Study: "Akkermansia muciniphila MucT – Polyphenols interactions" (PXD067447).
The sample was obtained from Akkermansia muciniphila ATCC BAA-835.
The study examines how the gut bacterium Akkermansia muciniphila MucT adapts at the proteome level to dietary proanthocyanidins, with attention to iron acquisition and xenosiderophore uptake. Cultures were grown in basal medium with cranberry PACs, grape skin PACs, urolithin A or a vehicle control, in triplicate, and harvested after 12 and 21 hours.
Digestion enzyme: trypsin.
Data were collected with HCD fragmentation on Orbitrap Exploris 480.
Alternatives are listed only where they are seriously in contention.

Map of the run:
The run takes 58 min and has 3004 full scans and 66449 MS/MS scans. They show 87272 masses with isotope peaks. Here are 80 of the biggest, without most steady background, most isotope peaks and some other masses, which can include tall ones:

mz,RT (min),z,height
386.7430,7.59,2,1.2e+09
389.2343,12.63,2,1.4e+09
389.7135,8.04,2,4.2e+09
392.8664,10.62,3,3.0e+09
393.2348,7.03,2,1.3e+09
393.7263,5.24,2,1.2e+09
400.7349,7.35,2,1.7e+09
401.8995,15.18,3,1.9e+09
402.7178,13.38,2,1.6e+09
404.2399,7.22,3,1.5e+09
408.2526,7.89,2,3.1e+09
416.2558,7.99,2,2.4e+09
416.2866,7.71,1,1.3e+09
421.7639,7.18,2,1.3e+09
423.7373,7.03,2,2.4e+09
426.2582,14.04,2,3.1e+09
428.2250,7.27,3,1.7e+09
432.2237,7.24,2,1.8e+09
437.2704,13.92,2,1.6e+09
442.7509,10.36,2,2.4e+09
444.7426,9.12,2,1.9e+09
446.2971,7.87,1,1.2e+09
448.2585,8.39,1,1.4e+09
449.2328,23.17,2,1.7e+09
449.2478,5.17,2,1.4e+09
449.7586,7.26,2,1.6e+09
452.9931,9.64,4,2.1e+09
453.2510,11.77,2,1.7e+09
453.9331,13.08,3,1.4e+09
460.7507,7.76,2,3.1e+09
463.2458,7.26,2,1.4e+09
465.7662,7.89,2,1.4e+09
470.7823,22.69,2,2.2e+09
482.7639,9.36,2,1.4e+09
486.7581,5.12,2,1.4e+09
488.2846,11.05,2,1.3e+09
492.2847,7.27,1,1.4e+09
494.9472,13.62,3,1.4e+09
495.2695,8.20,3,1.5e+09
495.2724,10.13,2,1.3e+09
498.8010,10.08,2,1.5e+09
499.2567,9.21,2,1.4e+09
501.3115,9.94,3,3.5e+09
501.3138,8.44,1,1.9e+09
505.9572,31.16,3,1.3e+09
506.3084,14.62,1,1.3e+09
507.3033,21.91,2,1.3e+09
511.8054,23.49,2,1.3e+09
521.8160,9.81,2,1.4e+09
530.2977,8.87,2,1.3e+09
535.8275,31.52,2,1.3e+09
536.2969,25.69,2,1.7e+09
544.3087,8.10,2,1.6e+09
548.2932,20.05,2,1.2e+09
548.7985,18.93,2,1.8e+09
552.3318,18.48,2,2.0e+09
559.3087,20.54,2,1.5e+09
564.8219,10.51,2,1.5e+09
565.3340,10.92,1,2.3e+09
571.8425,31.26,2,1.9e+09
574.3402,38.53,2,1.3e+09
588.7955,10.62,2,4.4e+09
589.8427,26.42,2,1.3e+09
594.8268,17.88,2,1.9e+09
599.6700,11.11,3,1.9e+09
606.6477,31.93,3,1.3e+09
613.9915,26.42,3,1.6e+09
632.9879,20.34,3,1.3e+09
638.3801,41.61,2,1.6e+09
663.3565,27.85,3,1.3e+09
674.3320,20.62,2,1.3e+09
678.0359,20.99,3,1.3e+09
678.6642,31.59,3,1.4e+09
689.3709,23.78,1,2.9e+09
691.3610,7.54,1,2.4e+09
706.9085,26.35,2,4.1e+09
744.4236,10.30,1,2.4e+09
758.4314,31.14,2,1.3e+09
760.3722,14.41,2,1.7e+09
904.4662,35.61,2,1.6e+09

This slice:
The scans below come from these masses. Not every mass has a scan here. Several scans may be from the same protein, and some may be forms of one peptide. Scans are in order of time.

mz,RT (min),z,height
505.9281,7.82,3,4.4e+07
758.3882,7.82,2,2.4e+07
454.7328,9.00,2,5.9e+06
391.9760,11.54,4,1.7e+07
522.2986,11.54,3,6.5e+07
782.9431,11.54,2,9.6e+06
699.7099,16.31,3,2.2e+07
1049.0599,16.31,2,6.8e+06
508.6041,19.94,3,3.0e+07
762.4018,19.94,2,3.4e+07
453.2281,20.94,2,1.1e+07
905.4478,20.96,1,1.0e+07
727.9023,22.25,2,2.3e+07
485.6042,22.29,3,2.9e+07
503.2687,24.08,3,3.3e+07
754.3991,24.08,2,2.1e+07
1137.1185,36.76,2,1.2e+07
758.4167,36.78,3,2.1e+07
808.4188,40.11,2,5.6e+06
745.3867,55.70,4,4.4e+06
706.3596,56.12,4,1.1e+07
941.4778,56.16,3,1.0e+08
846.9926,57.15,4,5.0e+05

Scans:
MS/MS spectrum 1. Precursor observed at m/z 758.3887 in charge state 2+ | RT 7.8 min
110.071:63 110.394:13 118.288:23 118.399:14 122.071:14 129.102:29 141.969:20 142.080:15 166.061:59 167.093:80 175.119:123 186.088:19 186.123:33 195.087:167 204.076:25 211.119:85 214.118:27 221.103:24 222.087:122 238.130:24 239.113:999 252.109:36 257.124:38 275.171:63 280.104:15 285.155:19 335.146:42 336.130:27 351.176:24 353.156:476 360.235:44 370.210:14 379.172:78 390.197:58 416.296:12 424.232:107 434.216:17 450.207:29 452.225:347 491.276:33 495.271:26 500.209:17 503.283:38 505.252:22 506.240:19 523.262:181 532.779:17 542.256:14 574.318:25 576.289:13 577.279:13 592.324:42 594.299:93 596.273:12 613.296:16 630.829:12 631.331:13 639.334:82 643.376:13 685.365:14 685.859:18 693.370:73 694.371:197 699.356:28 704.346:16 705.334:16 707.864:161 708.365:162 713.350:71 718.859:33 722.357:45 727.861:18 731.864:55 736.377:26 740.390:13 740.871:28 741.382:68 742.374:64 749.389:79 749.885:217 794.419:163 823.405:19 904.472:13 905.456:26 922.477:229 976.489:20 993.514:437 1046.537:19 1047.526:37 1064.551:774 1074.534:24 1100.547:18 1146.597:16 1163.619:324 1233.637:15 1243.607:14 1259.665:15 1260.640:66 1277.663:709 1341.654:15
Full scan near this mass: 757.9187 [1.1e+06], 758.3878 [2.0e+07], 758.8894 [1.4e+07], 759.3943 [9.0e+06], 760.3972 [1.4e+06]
Ion assignments: H immonium (110.07) | y1 (175.12) | internal GK (186.12) | a2 (211.12) | internal NV (214.12) | b2-H2O (221.10) | b2 (239.11) | internal HN (252.11) | internal NVA (285.16) | b3-H2O (335.15) | b3-NH3 (336.13) | internal HNV (351.18) | b3 (353.16) | y3 (360.24) | internal VAAQ (370.21) | a4 (424.23) | b4-H2O (434.22) | b4 (452.23) | y4 (491.28) | a5 (495.27) | b5-H2O (505.25) | b5-NH3 (506.24) | b5 (523.26) | y10²⁺ (532.78) | y5-H2O (574.32) | b6-H2O (576.29) | y5 (592.32) | b6 (594.30) | y12²⁺ (639.33) | y6 (693.37) | y13-NH3²⁺ (699.36) | b7-H2O (704.35) | b7-NH3 (705.33) | y13²⁺ (707.86) | y13²⁺ M+1 (708.37) | b7 (722.36) | precursor-H2O²⁺ (749.39) | y7 (794.42) | b8 (823.41) | y8-H2O (904.47) | y8-NH3 (905.46) | y8 (922.48) | y9-NH3 (976.49) | y9 (993.51) | y10-H2O (1046.54) | y10-NH3 (1047.53) | y10 (1064.55) | y11-NH3 (1146.60) | y11 (1163.62) | y12-NH3 (1260.64) | y12 (1277.66) | b13 (1341.65)
Assignment: THNVAAQTTTMGKR
Confidence: 99%

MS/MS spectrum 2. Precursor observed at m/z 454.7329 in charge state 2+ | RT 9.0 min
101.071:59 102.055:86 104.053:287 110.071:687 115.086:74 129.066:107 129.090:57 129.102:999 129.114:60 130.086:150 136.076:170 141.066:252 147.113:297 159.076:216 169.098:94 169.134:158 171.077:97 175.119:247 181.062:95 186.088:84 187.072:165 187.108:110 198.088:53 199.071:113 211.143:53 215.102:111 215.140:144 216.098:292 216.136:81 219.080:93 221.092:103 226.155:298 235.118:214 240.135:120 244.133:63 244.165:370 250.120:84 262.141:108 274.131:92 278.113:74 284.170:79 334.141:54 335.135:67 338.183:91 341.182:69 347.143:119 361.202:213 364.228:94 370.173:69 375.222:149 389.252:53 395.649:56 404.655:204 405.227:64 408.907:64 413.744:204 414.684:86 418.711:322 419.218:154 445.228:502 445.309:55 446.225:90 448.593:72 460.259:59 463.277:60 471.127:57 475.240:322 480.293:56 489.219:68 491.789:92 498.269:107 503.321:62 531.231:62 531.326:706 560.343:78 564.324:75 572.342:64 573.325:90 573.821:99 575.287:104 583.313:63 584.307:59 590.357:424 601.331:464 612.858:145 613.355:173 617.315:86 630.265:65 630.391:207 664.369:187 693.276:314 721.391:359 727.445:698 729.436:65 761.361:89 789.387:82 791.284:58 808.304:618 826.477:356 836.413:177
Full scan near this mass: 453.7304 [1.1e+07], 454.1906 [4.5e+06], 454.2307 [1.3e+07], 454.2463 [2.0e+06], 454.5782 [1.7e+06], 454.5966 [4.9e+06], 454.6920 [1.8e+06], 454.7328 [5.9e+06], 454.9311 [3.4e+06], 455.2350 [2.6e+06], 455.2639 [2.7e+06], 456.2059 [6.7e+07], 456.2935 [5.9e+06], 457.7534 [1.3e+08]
Ion assignments: M immonium (104.05) | y1-H2O (129.10) | y1-NH3 (130.09) | y1 (147.11) | a2 (159.08) | b2 (187.07) | y2-H2O (244.13) | y2 (262.14) | y6²⁺ (361.20) | y3 (375.22) | y7²⁺ (418.71) | precursor-H2O²⁺ (445.23) | internal MSKL (460.26) | y4 (503.32) | y5-H2O (572.34) | y5-NH3 (573.33) | y5 (590.36) | y6 (721.39) | b7 (761.36) | y7 (836.41)
Assignment: ADMSKLDK at M+1
Confidence: 99%

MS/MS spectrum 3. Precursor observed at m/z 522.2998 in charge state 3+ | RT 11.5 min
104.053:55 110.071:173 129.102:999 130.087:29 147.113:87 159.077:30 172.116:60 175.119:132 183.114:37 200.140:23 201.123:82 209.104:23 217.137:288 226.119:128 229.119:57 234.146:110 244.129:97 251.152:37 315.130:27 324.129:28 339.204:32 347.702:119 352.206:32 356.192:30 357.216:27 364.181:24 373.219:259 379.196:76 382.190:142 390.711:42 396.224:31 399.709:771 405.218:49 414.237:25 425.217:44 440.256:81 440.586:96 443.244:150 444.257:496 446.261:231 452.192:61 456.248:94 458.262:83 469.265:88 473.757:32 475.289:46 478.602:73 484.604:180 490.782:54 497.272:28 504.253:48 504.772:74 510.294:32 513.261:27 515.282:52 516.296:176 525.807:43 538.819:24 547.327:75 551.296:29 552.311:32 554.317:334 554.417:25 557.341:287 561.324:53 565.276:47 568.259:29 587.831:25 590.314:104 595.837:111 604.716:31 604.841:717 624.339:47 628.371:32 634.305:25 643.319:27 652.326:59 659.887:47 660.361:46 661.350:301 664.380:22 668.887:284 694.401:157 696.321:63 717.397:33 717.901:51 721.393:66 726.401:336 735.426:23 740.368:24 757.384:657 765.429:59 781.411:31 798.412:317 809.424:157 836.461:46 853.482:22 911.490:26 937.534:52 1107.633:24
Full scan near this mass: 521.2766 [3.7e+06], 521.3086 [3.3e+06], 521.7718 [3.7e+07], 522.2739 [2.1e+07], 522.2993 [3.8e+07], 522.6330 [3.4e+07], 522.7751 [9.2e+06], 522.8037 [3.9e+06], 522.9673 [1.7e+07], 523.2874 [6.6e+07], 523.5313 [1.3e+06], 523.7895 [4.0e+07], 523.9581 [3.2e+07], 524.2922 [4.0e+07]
Ion assignments: H immonium (110.07) | internal TG (159.08) | y1 (175.12) | a2 (201.12) | b2 (229.12) | internal DK (244.13) | internal HL (251.15) | b3-H2O (339.20) | y6²⁺ (347.70) | y3-NH3 (356.19) | b3 (357.22) | y3 (373.22) | y7²⁺ (405.22) | internal GLKD (414.24) | b4-H2O (440.26) | y4 (444.26) | y12³⁺ (446.26) | b4 (458.26) | y8²⁺ (469.27) | y13³⁺ (484.60) | b5-H2O (497.27) | b9²⁺ (504.77) | b5 (515.28) | precursor-H2O³⁺ (516.30) | y9²⁺ (525.81) | b10-H2O²⁺ (552.31) | y10²⁺ (554.32) | y5 (557.34) | b10²⁺ (561.32) | b11-H2O²⁺ (587.83) | y11-H2O²⁺ (595.84) | y11²⁺ (604.84) | b6 (628.37) | y12-H2O²⁺ (659.89) | y12²⁺ (668.89) | y6 (694.40) | y13-H2O²⁺ (717.40) | y13-H2O²⁺ M+1 (717.90) | y13²⁺ (726.40) | y7 (809.42) | b8-H2O (853.48) | y8 (937.53) | y10 (1107.63)
Assignment: LDKTGLKDHLAPTR
Confidence: 99%
Probable co-eluting peptide: MIHADQLSK [z=2] - y1 (147.11) | y2 (234.15) | b3 (382.19) | y4 (475.29) | b5 (568.26) | y5 (590.31) | y6 (661.35) | y7 (798.41) | y8 (911.49)

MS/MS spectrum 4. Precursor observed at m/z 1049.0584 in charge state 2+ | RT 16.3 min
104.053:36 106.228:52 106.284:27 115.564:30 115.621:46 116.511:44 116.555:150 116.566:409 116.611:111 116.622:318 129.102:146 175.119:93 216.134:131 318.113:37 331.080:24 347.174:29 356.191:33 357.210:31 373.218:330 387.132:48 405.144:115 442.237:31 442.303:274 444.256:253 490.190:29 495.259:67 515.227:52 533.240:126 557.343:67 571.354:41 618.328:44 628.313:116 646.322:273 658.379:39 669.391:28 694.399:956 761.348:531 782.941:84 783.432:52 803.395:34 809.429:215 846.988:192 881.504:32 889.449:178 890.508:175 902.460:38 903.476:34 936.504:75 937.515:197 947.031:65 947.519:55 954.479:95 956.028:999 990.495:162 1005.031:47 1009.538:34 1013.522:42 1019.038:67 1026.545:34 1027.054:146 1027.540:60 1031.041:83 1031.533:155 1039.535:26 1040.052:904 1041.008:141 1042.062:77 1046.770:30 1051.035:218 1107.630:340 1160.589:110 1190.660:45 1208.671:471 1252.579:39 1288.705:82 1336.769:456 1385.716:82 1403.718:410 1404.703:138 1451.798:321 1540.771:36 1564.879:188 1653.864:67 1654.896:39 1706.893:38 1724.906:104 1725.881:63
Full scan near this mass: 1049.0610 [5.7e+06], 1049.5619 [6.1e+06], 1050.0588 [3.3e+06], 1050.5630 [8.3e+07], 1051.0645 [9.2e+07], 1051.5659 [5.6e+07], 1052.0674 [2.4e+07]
Compared with scan 3, this peptide measures about 532.22 Da heavier. The peaks in common include that scan's y1, y3, y4, y5, y6, y7, y8 and y10. Shifted by that mass: scan 3's b2 to 761.35 (b7 here), b3 to 889.45 (b8 here), b4 to 990.50 (b9 here), b6 to 1160.59 (b11 here).
Ion assignments: M immonium (104.05) | y1 (175.12) | internal SK (216.13) | b3 (318.11) | internal MSK (347.17) | y3-NH3 (356.19) | internal KLD (357.21) | y3 (373.22) | b4-H2O (387.13) | b4 (405.14) | y4 (444.26) | b5-H2O (515.23) | b5 (533.24) | y5 (557.34) | a6 (618.33) | b6-H2O (628.31) | b6 (646.32) | y6 (694.40) | b7 (761.35) | y14²⁺ (782.94) | y7 (809.43) | y15²⁺ (846.99) | y16-H2O²⁺ (881.50) | b8 (889.45) | y16²⁺ (890.51) | b17-H2O²⁺ (902.46) | y8 (937.52) | y17-H2O²⁺ (947.03) | y17-NH3²⁺ (947.52) | y17²⁺ (956.03) | b9 (990.50) | y18-NH3²⁺ (1005.03) | precursor-H2O²⁺ (1040.05) | y10 (1107.63) | b11 (1160.59) | y11-H2O (1190.66) | y11 (1208.67) | b12 (1288.71) | y12 (1336.77) | b13-H2O (1385.72) | b13 (1403.72) | y13 (1451.80) | b14 (1540.77) | y14 (1564.88) | b15 (1653.86) | b16-H2O (1706.89) | b16 (1724.91)
Assignment: ADMSKLDKTGLKDHLAPTR
Confidence: 99%

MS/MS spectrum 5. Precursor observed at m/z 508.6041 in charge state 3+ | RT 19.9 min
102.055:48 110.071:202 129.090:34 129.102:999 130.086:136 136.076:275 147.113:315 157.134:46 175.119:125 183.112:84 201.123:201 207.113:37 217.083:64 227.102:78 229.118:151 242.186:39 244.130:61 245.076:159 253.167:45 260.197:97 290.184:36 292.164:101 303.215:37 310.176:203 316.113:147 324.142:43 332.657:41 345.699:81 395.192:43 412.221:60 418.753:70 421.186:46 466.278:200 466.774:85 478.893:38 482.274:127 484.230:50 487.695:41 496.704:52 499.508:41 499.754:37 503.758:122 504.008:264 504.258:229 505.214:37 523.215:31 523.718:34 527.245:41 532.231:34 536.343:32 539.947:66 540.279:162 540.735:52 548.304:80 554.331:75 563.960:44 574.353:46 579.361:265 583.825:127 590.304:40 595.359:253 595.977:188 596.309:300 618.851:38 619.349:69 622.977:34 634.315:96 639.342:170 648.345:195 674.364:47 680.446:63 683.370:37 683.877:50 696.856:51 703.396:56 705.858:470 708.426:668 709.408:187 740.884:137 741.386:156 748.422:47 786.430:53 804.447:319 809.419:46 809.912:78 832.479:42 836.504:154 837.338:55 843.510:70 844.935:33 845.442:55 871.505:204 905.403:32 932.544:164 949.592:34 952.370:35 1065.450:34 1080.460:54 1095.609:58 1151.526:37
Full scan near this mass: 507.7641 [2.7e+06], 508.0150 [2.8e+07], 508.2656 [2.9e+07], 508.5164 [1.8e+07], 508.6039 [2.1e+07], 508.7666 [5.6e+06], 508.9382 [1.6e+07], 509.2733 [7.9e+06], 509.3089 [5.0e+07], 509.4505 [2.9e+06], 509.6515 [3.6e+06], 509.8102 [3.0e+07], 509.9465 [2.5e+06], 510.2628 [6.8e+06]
Ion assignments: E immonium (102.06) | y1-H2O (129.10) | y1-NH3 (130.09) | Y immonium (136.08) | y1 (147.11) | a2 (201.12) | b2 (229.12) | y2-H2O (242.19) | y2 (260.20) | internal DEA (316.11) | y8²⁺ (466.77) | y9²⁺ (548.30) | y5 (574.35) | y10²⁺ (583.83) | y11-H2O²⁺ (639.34) | y11²⁺ (648.35) | y12-H2O²⁺ (696.86) | y6 (703.40) | y12²⁺ (705.86) | y7-H2O (786.43) | y7 (804.45) | y8 (932.54) | y9 (1095.61) | b10 (1151.53)
Assignment: LDEAYKTENSLIK
Confidence: 99%
Probable co-eluting peptide: KDPAHDEESALKEIYKR [z=4] - y1 (175.12) | b2 (244.13) | y2 (303.22) | b4 (412.22) | y3 (466.28) | y4 (579.36) | y6 (836.50) | b10 (1080.46)

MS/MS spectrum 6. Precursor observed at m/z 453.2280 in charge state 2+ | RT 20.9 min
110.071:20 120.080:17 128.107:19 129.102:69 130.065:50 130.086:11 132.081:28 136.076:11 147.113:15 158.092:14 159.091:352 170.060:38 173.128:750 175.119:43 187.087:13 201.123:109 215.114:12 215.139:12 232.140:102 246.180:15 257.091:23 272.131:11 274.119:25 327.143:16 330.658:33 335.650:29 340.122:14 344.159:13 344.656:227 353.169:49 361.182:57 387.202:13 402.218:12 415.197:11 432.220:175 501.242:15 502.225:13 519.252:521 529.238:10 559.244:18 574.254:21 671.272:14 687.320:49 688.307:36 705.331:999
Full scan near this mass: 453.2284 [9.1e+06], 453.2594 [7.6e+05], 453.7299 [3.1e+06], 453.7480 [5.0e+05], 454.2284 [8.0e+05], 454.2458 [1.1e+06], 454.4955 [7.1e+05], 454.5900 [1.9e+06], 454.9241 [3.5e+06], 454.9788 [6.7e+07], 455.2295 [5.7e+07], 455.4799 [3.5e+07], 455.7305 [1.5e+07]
Ion assignments: y1-NH3 (158.09) | W immonium (159.09) | a2 (173.13) | y1 (175.12) | b2 (201.12) | y2-NH3 (215.11) | y2 (232.14) | internal WS (274.12) | y3-NH3 (344.16) | y6-NH3²⁺ (344.66) | y6²⁺ (353.17) | y3 (361.18) | b3 (387.20) | y4-NH3 (415.20) | y4 (432.22) | y5-H2O (501.24) | y5-NH3 (502.23) | y5 (519.25) | y6-H2O (687.32) | y6-NH3 (688.31) | y6 (705.33)
Assignment: SIWSAEGR
Confidence: 99%

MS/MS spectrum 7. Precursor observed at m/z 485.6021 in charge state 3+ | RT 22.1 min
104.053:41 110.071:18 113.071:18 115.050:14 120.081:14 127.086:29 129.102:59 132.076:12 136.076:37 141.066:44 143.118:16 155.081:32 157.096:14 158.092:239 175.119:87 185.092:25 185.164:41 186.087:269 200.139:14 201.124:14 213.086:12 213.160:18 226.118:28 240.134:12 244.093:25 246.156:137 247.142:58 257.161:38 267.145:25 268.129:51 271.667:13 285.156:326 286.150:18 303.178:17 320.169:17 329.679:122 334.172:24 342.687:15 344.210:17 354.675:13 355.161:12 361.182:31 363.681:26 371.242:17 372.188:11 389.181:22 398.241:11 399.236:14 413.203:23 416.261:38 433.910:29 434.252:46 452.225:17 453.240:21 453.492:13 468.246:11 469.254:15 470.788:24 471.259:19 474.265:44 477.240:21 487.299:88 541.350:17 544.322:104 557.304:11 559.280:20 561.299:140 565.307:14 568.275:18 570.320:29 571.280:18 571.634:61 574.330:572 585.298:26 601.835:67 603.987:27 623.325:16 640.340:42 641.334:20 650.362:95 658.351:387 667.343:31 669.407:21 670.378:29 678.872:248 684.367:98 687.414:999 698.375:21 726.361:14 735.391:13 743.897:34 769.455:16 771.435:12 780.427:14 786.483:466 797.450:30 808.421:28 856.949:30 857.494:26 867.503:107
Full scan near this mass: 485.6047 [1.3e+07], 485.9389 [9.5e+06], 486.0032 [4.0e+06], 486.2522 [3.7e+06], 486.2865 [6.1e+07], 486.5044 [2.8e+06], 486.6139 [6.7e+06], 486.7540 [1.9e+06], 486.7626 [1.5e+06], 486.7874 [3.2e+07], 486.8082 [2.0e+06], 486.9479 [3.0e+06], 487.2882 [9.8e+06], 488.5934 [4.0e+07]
Ion assignments: y1-NH3 (158.09) | y1 (175.12) | y2 (246.16) | y6²⁺ (329.68) | b6-NH3²⁺ (334.17) | b6²⁺ (342.69) | y3 (361.18) | internal KDQ (372.19) | internal PSID (413.20) | b4 (471.26) | y4 (474.27) | y5 (561.30) | b5 (570.32) | y6-H2O (640.34) | y6 (658.35) | b6-NH3 (667.34) | b6 (684.37) | a7 (769.46) | y7 (771.44) | b7-NH3 (780.43) | b7 (797.45)
Assignment: VKDQVNLPSIDAR
Confidence: 99%

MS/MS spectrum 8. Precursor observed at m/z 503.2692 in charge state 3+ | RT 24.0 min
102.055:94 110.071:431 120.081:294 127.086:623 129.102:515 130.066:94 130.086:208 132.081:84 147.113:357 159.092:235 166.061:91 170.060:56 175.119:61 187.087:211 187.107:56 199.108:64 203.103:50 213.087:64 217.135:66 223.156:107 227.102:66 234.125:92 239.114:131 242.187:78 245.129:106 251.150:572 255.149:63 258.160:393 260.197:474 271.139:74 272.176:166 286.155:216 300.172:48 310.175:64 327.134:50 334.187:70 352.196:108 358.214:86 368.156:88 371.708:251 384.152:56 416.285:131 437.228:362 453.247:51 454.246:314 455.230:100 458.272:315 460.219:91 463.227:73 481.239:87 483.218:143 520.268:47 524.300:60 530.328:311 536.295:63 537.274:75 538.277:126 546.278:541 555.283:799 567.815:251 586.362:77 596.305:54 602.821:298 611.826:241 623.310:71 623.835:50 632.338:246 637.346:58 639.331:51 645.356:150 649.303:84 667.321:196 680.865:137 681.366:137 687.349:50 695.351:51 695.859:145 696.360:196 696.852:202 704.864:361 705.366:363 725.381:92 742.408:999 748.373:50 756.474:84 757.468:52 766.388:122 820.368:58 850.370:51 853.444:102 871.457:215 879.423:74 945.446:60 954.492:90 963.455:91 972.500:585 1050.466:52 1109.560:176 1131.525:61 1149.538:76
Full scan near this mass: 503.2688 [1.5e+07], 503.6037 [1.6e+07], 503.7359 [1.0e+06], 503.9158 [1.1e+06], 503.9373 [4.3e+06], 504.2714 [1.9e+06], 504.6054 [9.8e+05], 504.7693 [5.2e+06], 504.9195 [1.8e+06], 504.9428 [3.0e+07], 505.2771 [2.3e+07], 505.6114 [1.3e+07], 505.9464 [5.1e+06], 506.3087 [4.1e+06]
Ion assignments: E immonium (102.06) | H immonium (110.07) | y1-H2O (129.10) | y1-NH3 (130.09) | y1 (147.11) | W immonium (159.09) | internal EP-CO (199.11) | internal PD (213.09) | internal LH-CO (223.16) | internal EP (227.10) | internal HT (239.11) | y2-H2O (242.19) | internal LH (251.15) | a2 (258.16) | y2 (260.20) | internal NGV (271.14) | internal WL-CO (272.18) | b2 (286.16) | internal WL (300.17) | b5-H2O²⁺ (310.18) | internal LHT-H2O (334.19) | internal LHT (352.20) | internal HTE (368.16) | y7²⁺ (371.71) | internal PDNG (384.15) | y4 (416.29) | internal WLH (437.23) | internal LHTE (481.24) | internal PDNGV (483.22) | y5 (530.33) | b4 (536.30) | internal WLHT (538.28) | y10-H2O²⁺ (546.28) | y10²⁺ (555.28) | internal PDNGVL (596.31) | y11-H2O²⁺ (602.82) | y11²⁺ (611.83) | b5 (637.35) | y6 (645.36) | y12-H2O²⁺ (695.86) | y12-H2O²⁺ M+1 (696.36) | y12²⁺ (704.86) | y12²⁺ M+1 (705.37) | y7-NH3 (725.38) | y7 (742.41) | b6-H2O (748.37) | b6 (766.39) | y8-H2O (853.44) | y8 (871.46) | y9-H2O (954.49) | y9 (972.50) | y10 (1109.56) | b10-H2O (1131.53) | b10 (1149.54)
Assignment: VWLHTEPDNGVLK
Confidence: 99%

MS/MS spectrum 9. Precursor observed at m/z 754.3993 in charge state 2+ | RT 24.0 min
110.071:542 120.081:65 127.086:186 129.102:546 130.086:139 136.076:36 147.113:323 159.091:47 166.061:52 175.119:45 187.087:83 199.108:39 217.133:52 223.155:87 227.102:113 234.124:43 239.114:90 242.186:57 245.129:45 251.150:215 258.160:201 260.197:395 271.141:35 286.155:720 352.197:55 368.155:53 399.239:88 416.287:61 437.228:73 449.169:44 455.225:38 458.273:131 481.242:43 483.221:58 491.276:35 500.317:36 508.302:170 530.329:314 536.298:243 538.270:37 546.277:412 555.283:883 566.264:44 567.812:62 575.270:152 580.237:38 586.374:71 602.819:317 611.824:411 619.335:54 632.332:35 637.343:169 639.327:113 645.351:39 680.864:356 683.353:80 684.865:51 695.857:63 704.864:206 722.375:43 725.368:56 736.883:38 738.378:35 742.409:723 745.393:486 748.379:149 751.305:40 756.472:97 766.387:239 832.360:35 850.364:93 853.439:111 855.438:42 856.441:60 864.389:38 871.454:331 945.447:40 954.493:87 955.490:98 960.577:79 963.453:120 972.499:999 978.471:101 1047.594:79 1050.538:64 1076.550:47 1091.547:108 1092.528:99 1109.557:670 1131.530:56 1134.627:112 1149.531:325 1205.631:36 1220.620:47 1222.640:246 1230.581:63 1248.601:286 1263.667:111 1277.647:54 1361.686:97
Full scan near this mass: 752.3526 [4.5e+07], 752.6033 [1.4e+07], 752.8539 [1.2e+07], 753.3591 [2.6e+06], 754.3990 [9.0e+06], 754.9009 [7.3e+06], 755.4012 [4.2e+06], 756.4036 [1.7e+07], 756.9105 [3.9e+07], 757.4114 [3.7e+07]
The same neutral mass as scan 8, at another charge and at about the same time. Shared peaks include that scan's y6, y7, y8, y9, y10, y10²⁺, y11²⁺ and y12²⁺.
Ion assignments: H immonium (110.07) | y1-H2O (129.10) | y1-NH3 (130.09) | y1 (147.11) | W immonium (159.09) | internal EP-CO (199.11) | internal LH-CO (223.16) | internal EP (227.10) | internal HT (239.11) | y2-H2O (242.19) | internal LH (251.15) | a2 (258.16) | y2 (260.20) | internal NGV (271.14) | b2 (286.16) | internal LHT (352.20) | internal HTE (368.16) | b3 (399.24) | y4 (416.29) | internal WLH (437.23) | internal LHTE (481.24) | internal PDNGV (483.22) | a4 (508.30) | y5 (530.33) | b4 (536.30) | y10-H2O²⁺ (546.28) | y10²⁺ (555.28) | b10-H2O²⁺ (566.26) | b10²⁺ (575.27) | y11-H2O²⁺ (602.82) | y11²⁺ (611.82) | b5-H2O (619.34) | b5 (637.34) | y6 (645.35) | y12-H2O²⁺ (695.86) | y12²⁺ (704.86) | y7 (742.41) | precursor-H2O²⁺ (745.39) | b6-H2O (748.38) | b6 (766.39) | y8-H2O (853.44) | y8 (871.45) | y9-H2O (954.49) | y9-H2O M+1 (955.49) | y9 (972.50) | b8 (978.47) | y10-H2O (1091.55) | y10 (1109.56) | b10-H2O (1131.53) | b10 (1149.53) | y11 (1222.64) | b11-H2O (1230.58) | b11 (1248.60) | b12 (1361.69)
Assignment: VWLHTEPDNGVLK
Confidence: 99%

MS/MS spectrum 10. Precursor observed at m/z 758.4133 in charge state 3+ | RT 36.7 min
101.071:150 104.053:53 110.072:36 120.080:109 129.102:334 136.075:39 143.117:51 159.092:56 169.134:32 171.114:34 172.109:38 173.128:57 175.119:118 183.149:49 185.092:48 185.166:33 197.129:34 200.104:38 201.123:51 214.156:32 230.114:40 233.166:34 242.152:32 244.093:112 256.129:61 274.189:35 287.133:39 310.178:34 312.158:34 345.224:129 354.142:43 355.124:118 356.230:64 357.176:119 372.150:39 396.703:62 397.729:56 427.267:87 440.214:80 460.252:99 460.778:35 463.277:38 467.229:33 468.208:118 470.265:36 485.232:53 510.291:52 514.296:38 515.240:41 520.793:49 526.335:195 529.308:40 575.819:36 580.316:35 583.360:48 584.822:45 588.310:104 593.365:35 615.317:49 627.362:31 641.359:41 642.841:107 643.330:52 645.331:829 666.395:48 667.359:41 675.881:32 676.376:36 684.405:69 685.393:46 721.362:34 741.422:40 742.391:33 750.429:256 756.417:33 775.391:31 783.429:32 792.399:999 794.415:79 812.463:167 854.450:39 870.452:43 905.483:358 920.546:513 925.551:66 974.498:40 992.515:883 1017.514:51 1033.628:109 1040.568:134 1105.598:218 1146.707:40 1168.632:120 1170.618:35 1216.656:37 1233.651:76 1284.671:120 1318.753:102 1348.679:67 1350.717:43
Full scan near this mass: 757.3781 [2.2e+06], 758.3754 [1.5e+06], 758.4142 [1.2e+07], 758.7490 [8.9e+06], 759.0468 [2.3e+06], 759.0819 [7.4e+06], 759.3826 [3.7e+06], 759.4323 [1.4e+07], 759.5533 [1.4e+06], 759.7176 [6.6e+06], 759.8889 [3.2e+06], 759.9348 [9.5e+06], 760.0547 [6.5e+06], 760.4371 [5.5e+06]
Ion assignments: Q immonium (101.07) | F immonium (120.08) | a2 (143.12) | b2 (171.11) | internal LS-CO (173.13) | y1 (175.12) | internal LS (201.12) | internal QL-CO (214.16) | internal TQ (230.11) | internal QL (242.15) | internal DQ (244.09) | y2 (274.19) | internal GTQ (287.13) | y3 (345.22) | b4 (356.23) | internal QLD (357.18) | internal GQDA (372.15) | y7²⁺ (396.70) | b9-H2O²⁺ (397.73) | b5 (427.27) | y4 (460.25) | b10²⁺ (463.28) | b11²⁺ (520.79) | b6 (526.34) | b12-H2O²⁺ (575.82) | b7 (583.36) | b12²⁺ (584.82) | y5 (588.31) | b13²⁺ (641.36) | y6 (645.33) | b8-H2O (666.40) | b14-H2O²⁺ (675.88) | b8 (684.41) | b15²⁺ (741.42) | y7 (792.40) | b9 (812.46) | y8 (905.48) | b10 (925.55) | y9-H2O (974.50) | y9 (992.52) | b11 (1040.57) | y10 (1105.60) | b12 (1168.63) | y11 (1233.65) | y12 (1348.68)
Assignment: GLKGAVGTQLDQLSLFGQDAVR
Confidence: 99%

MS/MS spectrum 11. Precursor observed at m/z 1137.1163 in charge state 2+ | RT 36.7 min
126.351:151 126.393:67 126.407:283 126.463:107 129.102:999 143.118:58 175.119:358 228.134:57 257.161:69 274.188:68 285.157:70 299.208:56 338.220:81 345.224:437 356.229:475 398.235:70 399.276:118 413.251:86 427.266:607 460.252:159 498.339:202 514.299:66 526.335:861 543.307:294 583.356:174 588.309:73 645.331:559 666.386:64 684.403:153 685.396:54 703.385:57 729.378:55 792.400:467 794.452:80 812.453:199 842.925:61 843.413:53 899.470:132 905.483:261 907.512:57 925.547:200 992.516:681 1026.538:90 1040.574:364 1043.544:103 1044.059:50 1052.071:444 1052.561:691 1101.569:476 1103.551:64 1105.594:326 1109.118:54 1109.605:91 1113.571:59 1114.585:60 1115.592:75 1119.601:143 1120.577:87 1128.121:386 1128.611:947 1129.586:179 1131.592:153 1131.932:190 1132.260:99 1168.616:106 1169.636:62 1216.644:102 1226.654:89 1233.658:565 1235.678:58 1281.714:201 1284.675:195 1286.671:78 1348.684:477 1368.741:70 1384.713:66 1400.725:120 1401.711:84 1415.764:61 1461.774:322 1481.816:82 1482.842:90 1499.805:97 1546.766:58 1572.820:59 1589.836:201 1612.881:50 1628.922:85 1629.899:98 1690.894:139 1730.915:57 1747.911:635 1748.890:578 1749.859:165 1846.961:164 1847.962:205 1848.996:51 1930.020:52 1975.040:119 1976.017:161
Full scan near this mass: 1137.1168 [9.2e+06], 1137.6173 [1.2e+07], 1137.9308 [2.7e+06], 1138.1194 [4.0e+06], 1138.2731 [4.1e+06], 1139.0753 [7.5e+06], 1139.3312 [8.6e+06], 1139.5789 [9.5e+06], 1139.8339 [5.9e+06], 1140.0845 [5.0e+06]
Same neutral mass as scan 10, in a different charge state and at about the same time. The peaks in common include scan 10's y5, y6, y7, y8, y9, y10, y11 and y12.
Ion assignments: a2 (143.12) | y1 (175.12) | internal GAV (228.13) | y2-NH3 (257.16) | y2 (274.19) | internal GAVG (285.16) | b3 (299.21) | b4-H2O (338.22) | y3 (345.22) | b4 (356.23) | b5 (427.27) | y4 (460.25) | a6 (498.34) | b6 (526.34) | b7 (583.36) | y5 (588.31) | y6 (645.33) | b8 (684.40) | y7 (792.40) | b9-H2O (794.45) | y8 (905.48) | b10 (925.55) | y9 (992.52) | b11 (1040.57) | y20-NH3²⁺ (1043.54) | y20²⁺ (1052.07) | y10 (1105.59) | precursor-H2O²⁺ (1128.12) | precursor-NH3²⁺ (1128.61) | y11 (1233.66) | b13 (1281.71) | y12 (1348.68) | b14 (1368.74) | y13 (1461.77) | y14 (1589.84) | y16 (1747.91) | y17 (1846.96) | y17 M+1 (1847.96) | y19 (1975.04)
Assignment: GLKGAVGTQLDQLSLFGQDAVR
Confidence: 99%

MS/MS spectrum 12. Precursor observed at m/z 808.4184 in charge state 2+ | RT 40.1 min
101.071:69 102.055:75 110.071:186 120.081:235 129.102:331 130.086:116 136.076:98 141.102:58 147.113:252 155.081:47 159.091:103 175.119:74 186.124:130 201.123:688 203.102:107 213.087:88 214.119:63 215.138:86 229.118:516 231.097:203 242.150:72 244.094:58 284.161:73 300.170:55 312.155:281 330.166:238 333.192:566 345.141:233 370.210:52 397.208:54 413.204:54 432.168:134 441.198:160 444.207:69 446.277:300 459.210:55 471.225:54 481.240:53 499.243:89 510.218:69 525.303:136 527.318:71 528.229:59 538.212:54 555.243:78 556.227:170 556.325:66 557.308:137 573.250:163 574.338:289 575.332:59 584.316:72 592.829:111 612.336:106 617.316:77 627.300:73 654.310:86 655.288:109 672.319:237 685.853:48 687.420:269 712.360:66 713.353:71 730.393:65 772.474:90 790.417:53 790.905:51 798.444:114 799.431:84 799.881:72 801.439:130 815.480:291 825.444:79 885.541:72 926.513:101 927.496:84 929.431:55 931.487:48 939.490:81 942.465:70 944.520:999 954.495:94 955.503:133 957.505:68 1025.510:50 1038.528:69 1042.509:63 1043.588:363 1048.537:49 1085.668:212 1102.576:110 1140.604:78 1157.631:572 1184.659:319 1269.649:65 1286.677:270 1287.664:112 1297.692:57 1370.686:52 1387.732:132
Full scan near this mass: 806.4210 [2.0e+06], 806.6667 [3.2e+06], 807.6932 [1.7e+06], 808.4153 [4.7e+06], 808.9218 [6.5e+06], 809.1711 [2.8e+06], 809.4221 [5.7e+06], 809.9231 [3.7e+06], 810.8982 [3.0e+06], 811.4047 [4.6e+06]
Ion assignments: Q immonium (101.07) | E immonium (102.06) | y1-H2O (129.10) | y1-NH3 (130.09) | y1 (147.11) | W immonium (159.09) | internal NV-CO (186.12) | a2 (201.12) | internal TE-CO (203.10) | internal TE-H2O (213.09) | internal NV (214.12) | internal LT (215.14) | b2 (229.12) | internal TE (231.10) | internal QL (242.15) | internal EN (244.09) | internal IW (300.17) | b3-H2O (312.16) | b3 (330.17) | y2 (333.19) | internal TEN (345.14) | internal QLQ (370.21) | b4-H2O (441.20) | internal TENV (444.21) | y3 (446.28) | b4 (459.21) | b5-H2O (555.24) | b5-NH3 (556.23) | y4-H2O (556.33) | y4-NH3 (557.31) | b5 (573.25) | y4 (574.34) | b6-H2O (654.31) | b6-NH3 (655.29) | b6 (672.32) | y11-NH3²⁺ (685.85) | y5 (687.42) | y6-NH3 (798.44) | y6 (815.48) | y7-H2O (926.51) | y7-NH3 (927.50) | y7 (944.52) | b9 (1042.51) | y8 (1043.59) | y9-NH3 (1140.60) | y9 (1157.63) | y10-NH3 (1269.65) | y10 (1286.68) | y11-NH3 (1370.69) | y11 (1387.73)
Assignment: DLTENVEQLQIWK
Confidence: 99%
Probable co-eluting peptide: KVTCNAIAPGFISTEMSNAIPDNLKEEIVK [z=4] - b7 (730.39) | b10 (955.50) | b11 (1102.58) | y10 (1184.66)

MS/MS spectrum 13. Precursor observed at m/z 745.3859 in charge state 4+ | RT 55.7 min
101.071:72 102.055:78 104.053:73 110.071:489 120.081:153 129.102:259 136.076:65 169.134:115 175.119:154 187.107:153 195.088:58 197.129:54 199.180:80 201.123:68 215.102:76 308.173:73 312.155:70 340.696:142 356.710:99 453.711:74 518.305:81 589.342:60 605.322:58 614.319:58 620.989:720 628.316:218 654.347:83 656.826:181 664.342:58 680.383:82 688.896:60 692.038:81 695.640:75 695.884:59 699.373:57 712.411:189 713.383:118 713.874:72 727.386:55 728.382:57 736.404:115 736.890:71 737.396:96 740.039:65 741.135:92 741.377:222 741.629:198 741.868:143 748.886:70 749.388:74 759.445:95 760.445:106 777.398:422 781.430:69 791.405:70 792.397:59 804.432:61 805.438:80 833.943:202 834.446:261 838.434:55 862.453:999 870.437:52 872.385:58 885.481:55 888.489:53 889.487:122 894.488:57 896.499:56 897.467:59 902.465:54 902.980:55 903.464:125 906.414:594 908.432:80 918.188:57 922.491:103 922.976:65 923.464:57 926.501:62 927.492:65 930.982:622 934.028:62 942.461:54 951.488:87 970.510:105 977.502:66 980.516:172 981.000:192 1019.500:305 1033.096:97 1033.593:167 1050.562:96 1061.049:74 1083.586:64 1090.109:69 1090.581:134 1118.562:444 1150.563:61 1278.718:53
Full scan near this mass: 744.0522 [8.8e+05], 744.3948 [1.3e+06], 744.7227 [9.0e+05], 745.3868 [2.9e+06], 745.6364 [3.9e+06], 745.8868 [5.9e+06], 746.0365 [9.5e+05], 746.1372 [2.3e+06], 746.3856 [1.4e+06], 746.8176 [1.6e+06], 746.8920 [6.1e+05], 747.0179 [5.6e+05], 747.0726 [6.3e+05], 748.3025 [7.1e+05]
Ion assignments: E immonium (102.06) | M immonium (104.05) | H immonium (110.07) | b2-NH3²⁺ (120.08) | Y immonium (136.08) | y1 (175.12) | internal SV (187.11) | internal HG (195.09) | internal IS (201.12) | internal HGL (308.17) | y5²⁺ (340.70) | b8²⁺ (453.71) | b5 (605.32) | y16³⁺ (620.99) | b11²⁺ (628.32) | b12²⁺ (656.83) | y5 (680.38) | precursor-NH3⁴⁺ (741.14) | y12²⁺ (748.89) | y12²⁺ M+1 (749.39) | b15²⁺ (777.40) | y14²⁺ (833.94) | y14²⁺ M+1 (834.45) | y15²⁺ (862.45) | b16²⁺ (870.44) | b8 (906.41) | y7-H2O (908.43) | y16²⁺ (930.98) | y17²⁺ (980.52) | b9 (1019.50) | b10 (1118.56)
Assignment: RVAMFGEDIVHGLGAWISLMDRYSVR
Confidence: 99%

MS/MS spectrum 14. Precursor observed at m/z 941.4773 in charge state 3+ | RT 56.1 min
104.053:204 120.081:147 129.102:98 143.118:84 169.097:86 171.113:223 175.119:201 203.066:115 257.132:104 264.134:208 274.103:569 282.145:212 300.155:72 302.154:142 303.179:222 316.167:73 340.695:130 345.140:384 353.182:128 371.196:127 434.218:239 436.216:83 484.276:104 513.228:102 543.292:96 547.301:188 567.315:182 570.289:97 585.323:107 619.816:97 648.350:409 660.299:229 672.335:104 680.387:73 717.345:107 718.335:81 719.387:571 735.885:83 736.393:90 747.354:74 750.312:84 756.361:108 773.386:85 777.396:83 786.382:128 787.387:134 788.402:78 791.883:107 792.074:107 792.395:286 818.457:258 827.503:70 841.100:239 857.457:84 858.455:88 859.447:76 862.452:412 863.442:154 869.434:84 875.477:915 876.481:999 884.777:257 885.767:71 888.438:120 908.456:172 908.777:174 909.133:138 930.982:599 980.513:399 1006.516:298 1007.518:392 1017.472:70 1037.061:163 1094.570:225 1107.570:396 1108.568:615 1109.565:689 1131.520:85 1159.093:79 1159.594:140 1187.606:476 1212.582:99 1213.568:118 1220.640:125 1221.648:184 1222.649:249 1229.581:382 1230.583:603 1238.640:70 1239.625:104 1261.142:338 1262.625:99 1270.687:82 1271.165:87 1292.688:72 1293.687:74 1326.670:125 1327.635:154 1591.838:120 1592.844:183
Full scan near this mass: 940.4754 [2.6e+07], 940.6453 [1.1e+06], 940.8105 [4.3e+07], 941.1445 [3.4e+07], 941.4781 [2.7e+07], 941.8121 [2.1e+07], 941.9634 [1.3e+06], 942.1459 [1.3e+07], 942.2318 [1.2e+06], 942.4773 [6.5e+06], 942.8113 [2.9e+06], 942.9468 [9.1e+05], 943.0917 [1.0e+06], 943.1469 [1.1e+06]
Against scan 13, this peptide measures about 156.10 Da lighter. Recurring here: scan 13's y1, y5, y5²⁺, y15²⁺, y16²⁺ and y17²⁺. Moved by the same mass, divided by the ion's charge: that scan's b8 to 750.31 (b7 here), b16²⁺ to 792.40 (b15²⁺ here).
Ion assignments: M immonium (104.05) | F immonium (120.08) | a2 (143.12) | b2 (171.11) | y1 (175.12) | b3 (302.15) | y5²⁺ (340.70) | y5 (680.39) | b7 (750.31) | y13²⁺ (777.40) | b15²⁺ (792.40) | y22³⁺ (841.10) | y15²⁺ (862.45) | y23³⁺ (884.78) | y7-H2O (908.46) | y16²⁺ (930.98) | y17²⁺ (980.51) | y18²⁺ (1037.06) | y19²⁺ (1094.57) | y9-H2O (1108.57) | y9-H2O M+1 (1109.57) | y20²⁺ (1159.09) | y20²⁺ M+1 (1159.59) | y21²⁺ (1187.61) | y10-H2O (1221.65) | y10-H2O M+1 (1222.65) | y22²⁺ (1261.14) | b13 (1326.67)
Assignment: VAMFGEDIVHGLGAWISLMDRYSVR
Confidence: 99%
Probable co-eluting peptide: SDAAPAFGGIENVPTTAITMGVATIMGAR [z=3] - b2 (203.07) | b3 (274.10) | y3 (303.18) | b4 (345.14) | y4 (434.22) | b6 (513.23) | y5 (547.30) | y6 (648.35) | b7 (660.30) | y7 (719.39) | y8 (818.46) | y9 (875.48) | y10 (1006.52) | y11 (1107.57) | b13 (1229.58)

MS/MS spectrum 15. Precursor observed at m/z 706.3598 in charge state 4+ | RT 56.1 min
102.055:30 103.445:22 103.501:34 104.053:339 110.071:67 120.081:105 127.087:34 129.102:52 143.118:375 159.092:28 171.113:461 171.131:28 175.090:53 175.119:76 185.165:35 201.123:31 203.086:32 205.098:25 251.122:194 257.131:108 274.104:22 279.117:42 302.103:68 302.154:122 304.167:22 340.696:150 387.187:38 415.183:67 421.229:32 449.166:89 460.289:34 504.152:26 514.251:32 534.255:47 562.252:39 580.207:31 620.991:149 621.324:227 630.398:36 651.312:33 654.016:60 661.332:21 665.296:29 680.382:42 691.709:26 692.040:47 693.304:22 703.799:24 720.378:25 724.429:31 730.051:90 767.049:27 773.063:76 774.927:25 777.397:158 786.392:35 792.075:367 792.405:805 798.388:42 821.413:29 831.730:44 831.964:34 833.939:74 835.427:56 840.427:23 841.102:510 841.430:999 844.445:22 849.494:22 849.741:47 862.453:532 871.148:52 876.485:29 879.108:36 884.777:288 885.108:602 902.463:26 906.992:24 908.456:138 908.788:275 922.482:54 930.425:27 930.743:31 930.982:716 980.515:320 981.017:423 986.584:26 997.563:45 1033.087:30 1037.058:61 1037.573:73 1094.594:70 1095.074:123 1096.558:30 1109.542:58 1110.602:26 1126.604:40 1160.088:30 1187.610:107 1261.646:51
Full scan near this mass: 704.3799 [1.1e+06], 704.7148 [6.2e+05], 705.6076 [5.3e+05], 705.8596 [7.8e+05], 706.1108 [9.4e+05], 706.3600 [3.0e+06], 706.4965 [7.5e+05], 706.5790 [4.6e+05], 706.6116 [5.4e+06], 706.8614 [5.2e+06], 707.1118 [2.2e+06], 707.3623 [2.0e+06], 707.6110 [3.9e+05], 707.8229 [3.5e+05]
Same neutral mass as scan 14, at another charge and at about the same time. The peaks in common include scan 14's y13²⁺, y15²⁺, y16²⁺, y17²⁺, y18²⁺, y21²⁺, y22³⁺ and y23³⁺.
Ion assignments: E immonium (102.06) | M immonium (104.05) | H immonium (110.07) | F immonium (120.08) | a2 (143.12) | W immonium (159.09) | b2 (171.11) | internal AM-CO (175.09) | y1 (175.12) | internal IS (201.12) | internal AM (203.09) | internal FG (205.10) | internal MF-CO (251.12) | internal MF (279.12) | b3 (302.15) | y5²⁺ (340.70) | internal GEDI (415.18) | internal FGED (449.17) | y16³⁺ (620.99) | y16³⁺ M+1 (621.32) | y17³⁺ (654.02) | y5 (680.38) | y18³⁺ (691.71) | y18³⁺ M+1 (692.04) | y19³⁺ (730.05) | b21³⁺ (767.05) | y20³⁺ (773.06) | y13²⁺ (777.40) | y21³⁺ (792.08) | y21³⁺ M+1 (792.41) | b22³⁺ (821.41) | y14²⁺ (833.94) | y22³⁺ (841.10) | y22³⁺ M+1 (841.43) | y15²⁺ (862.45) | y23³⁺ (884.78) | y23³⁺ M+1 (885.11) | y24³⁺ (908.46) | y24³⁺ M+1 (908.79) | y16-NH3²⁺ (922.48) | y16²⁺ (930.98) | y17²⁺ (980.52) | y17²⁺ M+1 (981.02) | y18²⁺ (1037.06) | y9-NH3 (1109.54) | y21²⁺ (1187.61)
Assignment: VAMFGEDIVHGLGAWISLMDRYSVR
Confidence: 99%

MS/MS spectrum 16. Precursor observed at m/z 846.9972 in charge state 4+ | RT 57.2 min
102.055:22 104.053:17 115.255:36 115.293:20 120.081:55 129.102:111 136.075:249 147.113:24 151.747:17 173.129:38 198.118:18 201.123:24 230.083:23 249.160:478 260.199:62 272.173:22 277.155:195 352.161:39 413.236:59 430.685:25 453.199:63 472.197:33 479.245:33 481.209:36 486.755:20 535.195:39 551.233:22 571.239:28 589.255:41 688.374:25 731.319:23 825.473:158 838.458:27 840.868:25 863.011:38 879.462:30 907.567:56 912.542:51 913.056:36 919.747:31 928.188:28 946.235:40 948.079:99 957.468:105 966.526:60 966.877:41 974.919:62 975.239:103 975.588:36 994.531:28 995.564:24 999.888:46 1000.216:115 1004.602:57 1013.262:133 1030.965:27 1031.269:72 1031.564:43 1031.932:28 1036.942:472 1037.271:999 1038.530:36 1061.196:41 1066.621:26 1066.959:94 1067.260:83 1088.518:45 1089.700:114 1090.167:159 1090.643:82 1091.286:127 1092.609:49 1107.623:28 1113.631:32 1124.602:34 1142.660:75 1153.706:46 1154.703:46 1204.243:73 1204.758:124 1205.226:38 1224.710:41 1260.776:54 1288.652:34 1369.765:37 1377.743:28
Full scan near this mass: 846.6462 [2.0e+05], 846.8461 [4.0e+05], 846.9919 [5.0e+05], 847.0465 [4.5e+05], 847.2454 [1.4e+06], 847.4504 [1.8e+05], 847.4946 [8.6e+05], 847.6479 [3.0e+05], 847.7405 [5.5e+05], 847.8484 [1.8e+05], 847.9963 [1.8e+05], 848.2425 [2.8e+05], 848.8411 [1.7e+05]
Ion assignments: E immonium (102.06) | F immonium (120.08) | y1-H2O (129.10) | Y immonium (136.08) | y1 (147.11) | internal SL-CO (173.13) | internal SL (201.12) | a2 (249.16) | y2 (260.20) | b2 (277.16) | y7²⁺ (413.24) | internal PPEE (453.20) | y7 (825.47) | y23³⁺ (840.87) | y15²⁺ (863.01) | y25³⁺ (907.57) | y16²⁺ (912.54) | y17²⁺ (948.08) | y27³⁺ (974.92) | y9 (995.56) | y18²⁺ (1004.60) | y28³⁺ (1013.26) | y29³⁺ (1036.94) | y29³⁺ M+1 (1037.27) | y30³⁺ (1091.29) | y21²⁺ (1153.71) | y22²⁺ (1204.24) | y23²⁺ (1260.78) | b13 (1377.74)
Assignment: LYADSDSLITKGLIAVFIRLLSGLPPEEILK
Confidence: 90%

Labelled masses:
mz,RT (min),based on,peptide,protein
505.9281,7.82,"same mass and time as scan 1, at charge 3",THNVAAQTTTMGKR,Adenylosuccinate lyase (B2UNN8)
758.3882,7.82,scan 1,THNVAAQTTTMGKR,Adenylosuccinate lyase (B2UNN8)
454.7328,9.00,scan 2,ADMSKLDK at M+1,Fe-S metabolism associated SufE (B2UML5)
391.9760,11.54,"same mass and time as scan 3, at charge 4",LDKTGLKDHLAPTR,Fe-S metabolism associated SufE (B2UML5)
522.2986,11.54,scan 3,LDKTGLKDHLAPTR,Fe-S metabolism associated SufE (B2UML5)
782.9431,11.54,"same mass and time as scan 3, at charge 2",LDKTGLKDHLAPTR,Fe-S metabolism associated SufE (B2UML5)
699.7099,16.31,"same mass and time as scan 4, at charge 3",ADMSKLDKTGLKDHLAPTR,Fe-S metabolism associated SufE (B2UML5)
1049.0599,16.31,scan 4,ADMSKLDKTGLKDHLAPTR,Fe-S metabolism associated SufE (B2UML5)
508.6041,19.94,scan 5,LDEAYKTENSLIK,Fe-S metabolism associated SufE (B2UML5)
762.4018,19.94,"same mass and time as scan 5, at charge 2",LDEAYKTENSLIK,Fe-S metabolism associated SufE (B2UML5)
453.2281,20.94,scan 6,SIWSAEGR,Adenylosuccinate lyase (B2UNN8)
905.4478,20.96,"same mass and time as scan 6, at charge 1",SIWSAEGR,Adenylosuccinate lyase (B2UNN8)
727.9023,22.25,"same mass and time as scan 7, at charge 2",VKDQVNLPSIDAR,Adenylosuccinate lyase (B2UNN8)
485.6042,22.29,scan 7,VKDQVNLPSIDAR,Adenylosuccinate lyase (B2UNN8)
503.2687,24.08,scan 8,VWLHTEPDNGVLK,Fe-S metabolism associated SufE (B2UML5)
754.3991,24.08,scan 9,VWLHTEPDNGVLK,Fe-S metabolism associated SufE (B2UML5)
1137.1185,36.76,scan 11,GLKGAVGTQLDQLSLFGQDAVR,Adenylosuccinate lyase (B2UNN8)
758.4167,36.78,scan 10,GLKGAVGTQLDQLSLFGQDAVR,Adenylosuccinate lyase (B2UNN8)
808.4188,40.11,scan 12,DLTENVEQLQIWK,Adenylosuccinate lyase (B2UNN8)
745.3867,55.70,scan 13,RVAMFGEDIVHGLGAWISLMDRYSVR,Adenylosuccinate lyase (B2UNN8)
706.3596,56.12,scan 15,VAMFGEDIVHGLGAWISLMDRYSVR,Adenylosuccinate lyase (B2UNN8)
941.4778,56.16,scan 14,VAMFGEDIVHGLGAWISLMDRYSVR,Adenylosuccinate lyase (B2UNN8)
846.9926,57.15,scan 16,LYADSDSLITKGLIAVFIRLLSGLPPEEILK,Fe-S metabolism associated SufE (B2UML5)

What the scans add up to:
- Scans 1, 6, 7, 10, 11, 12, 13, 14 and 15: 7 peptides of Adenylosuccinate lyase (Amuc_1941, B2UNN8). These scans cover residues 19-26, 59-71, 103-115 and 147-207 of its 474 residues.
- Scans 2, 3, 4, 5, 8, 9 and 16: 6 peptides of Fe-S metabolism associated SufE (Amuc_1753, B2UML5). These scans cover residues 37-49 and 55-117 of its 139 residues.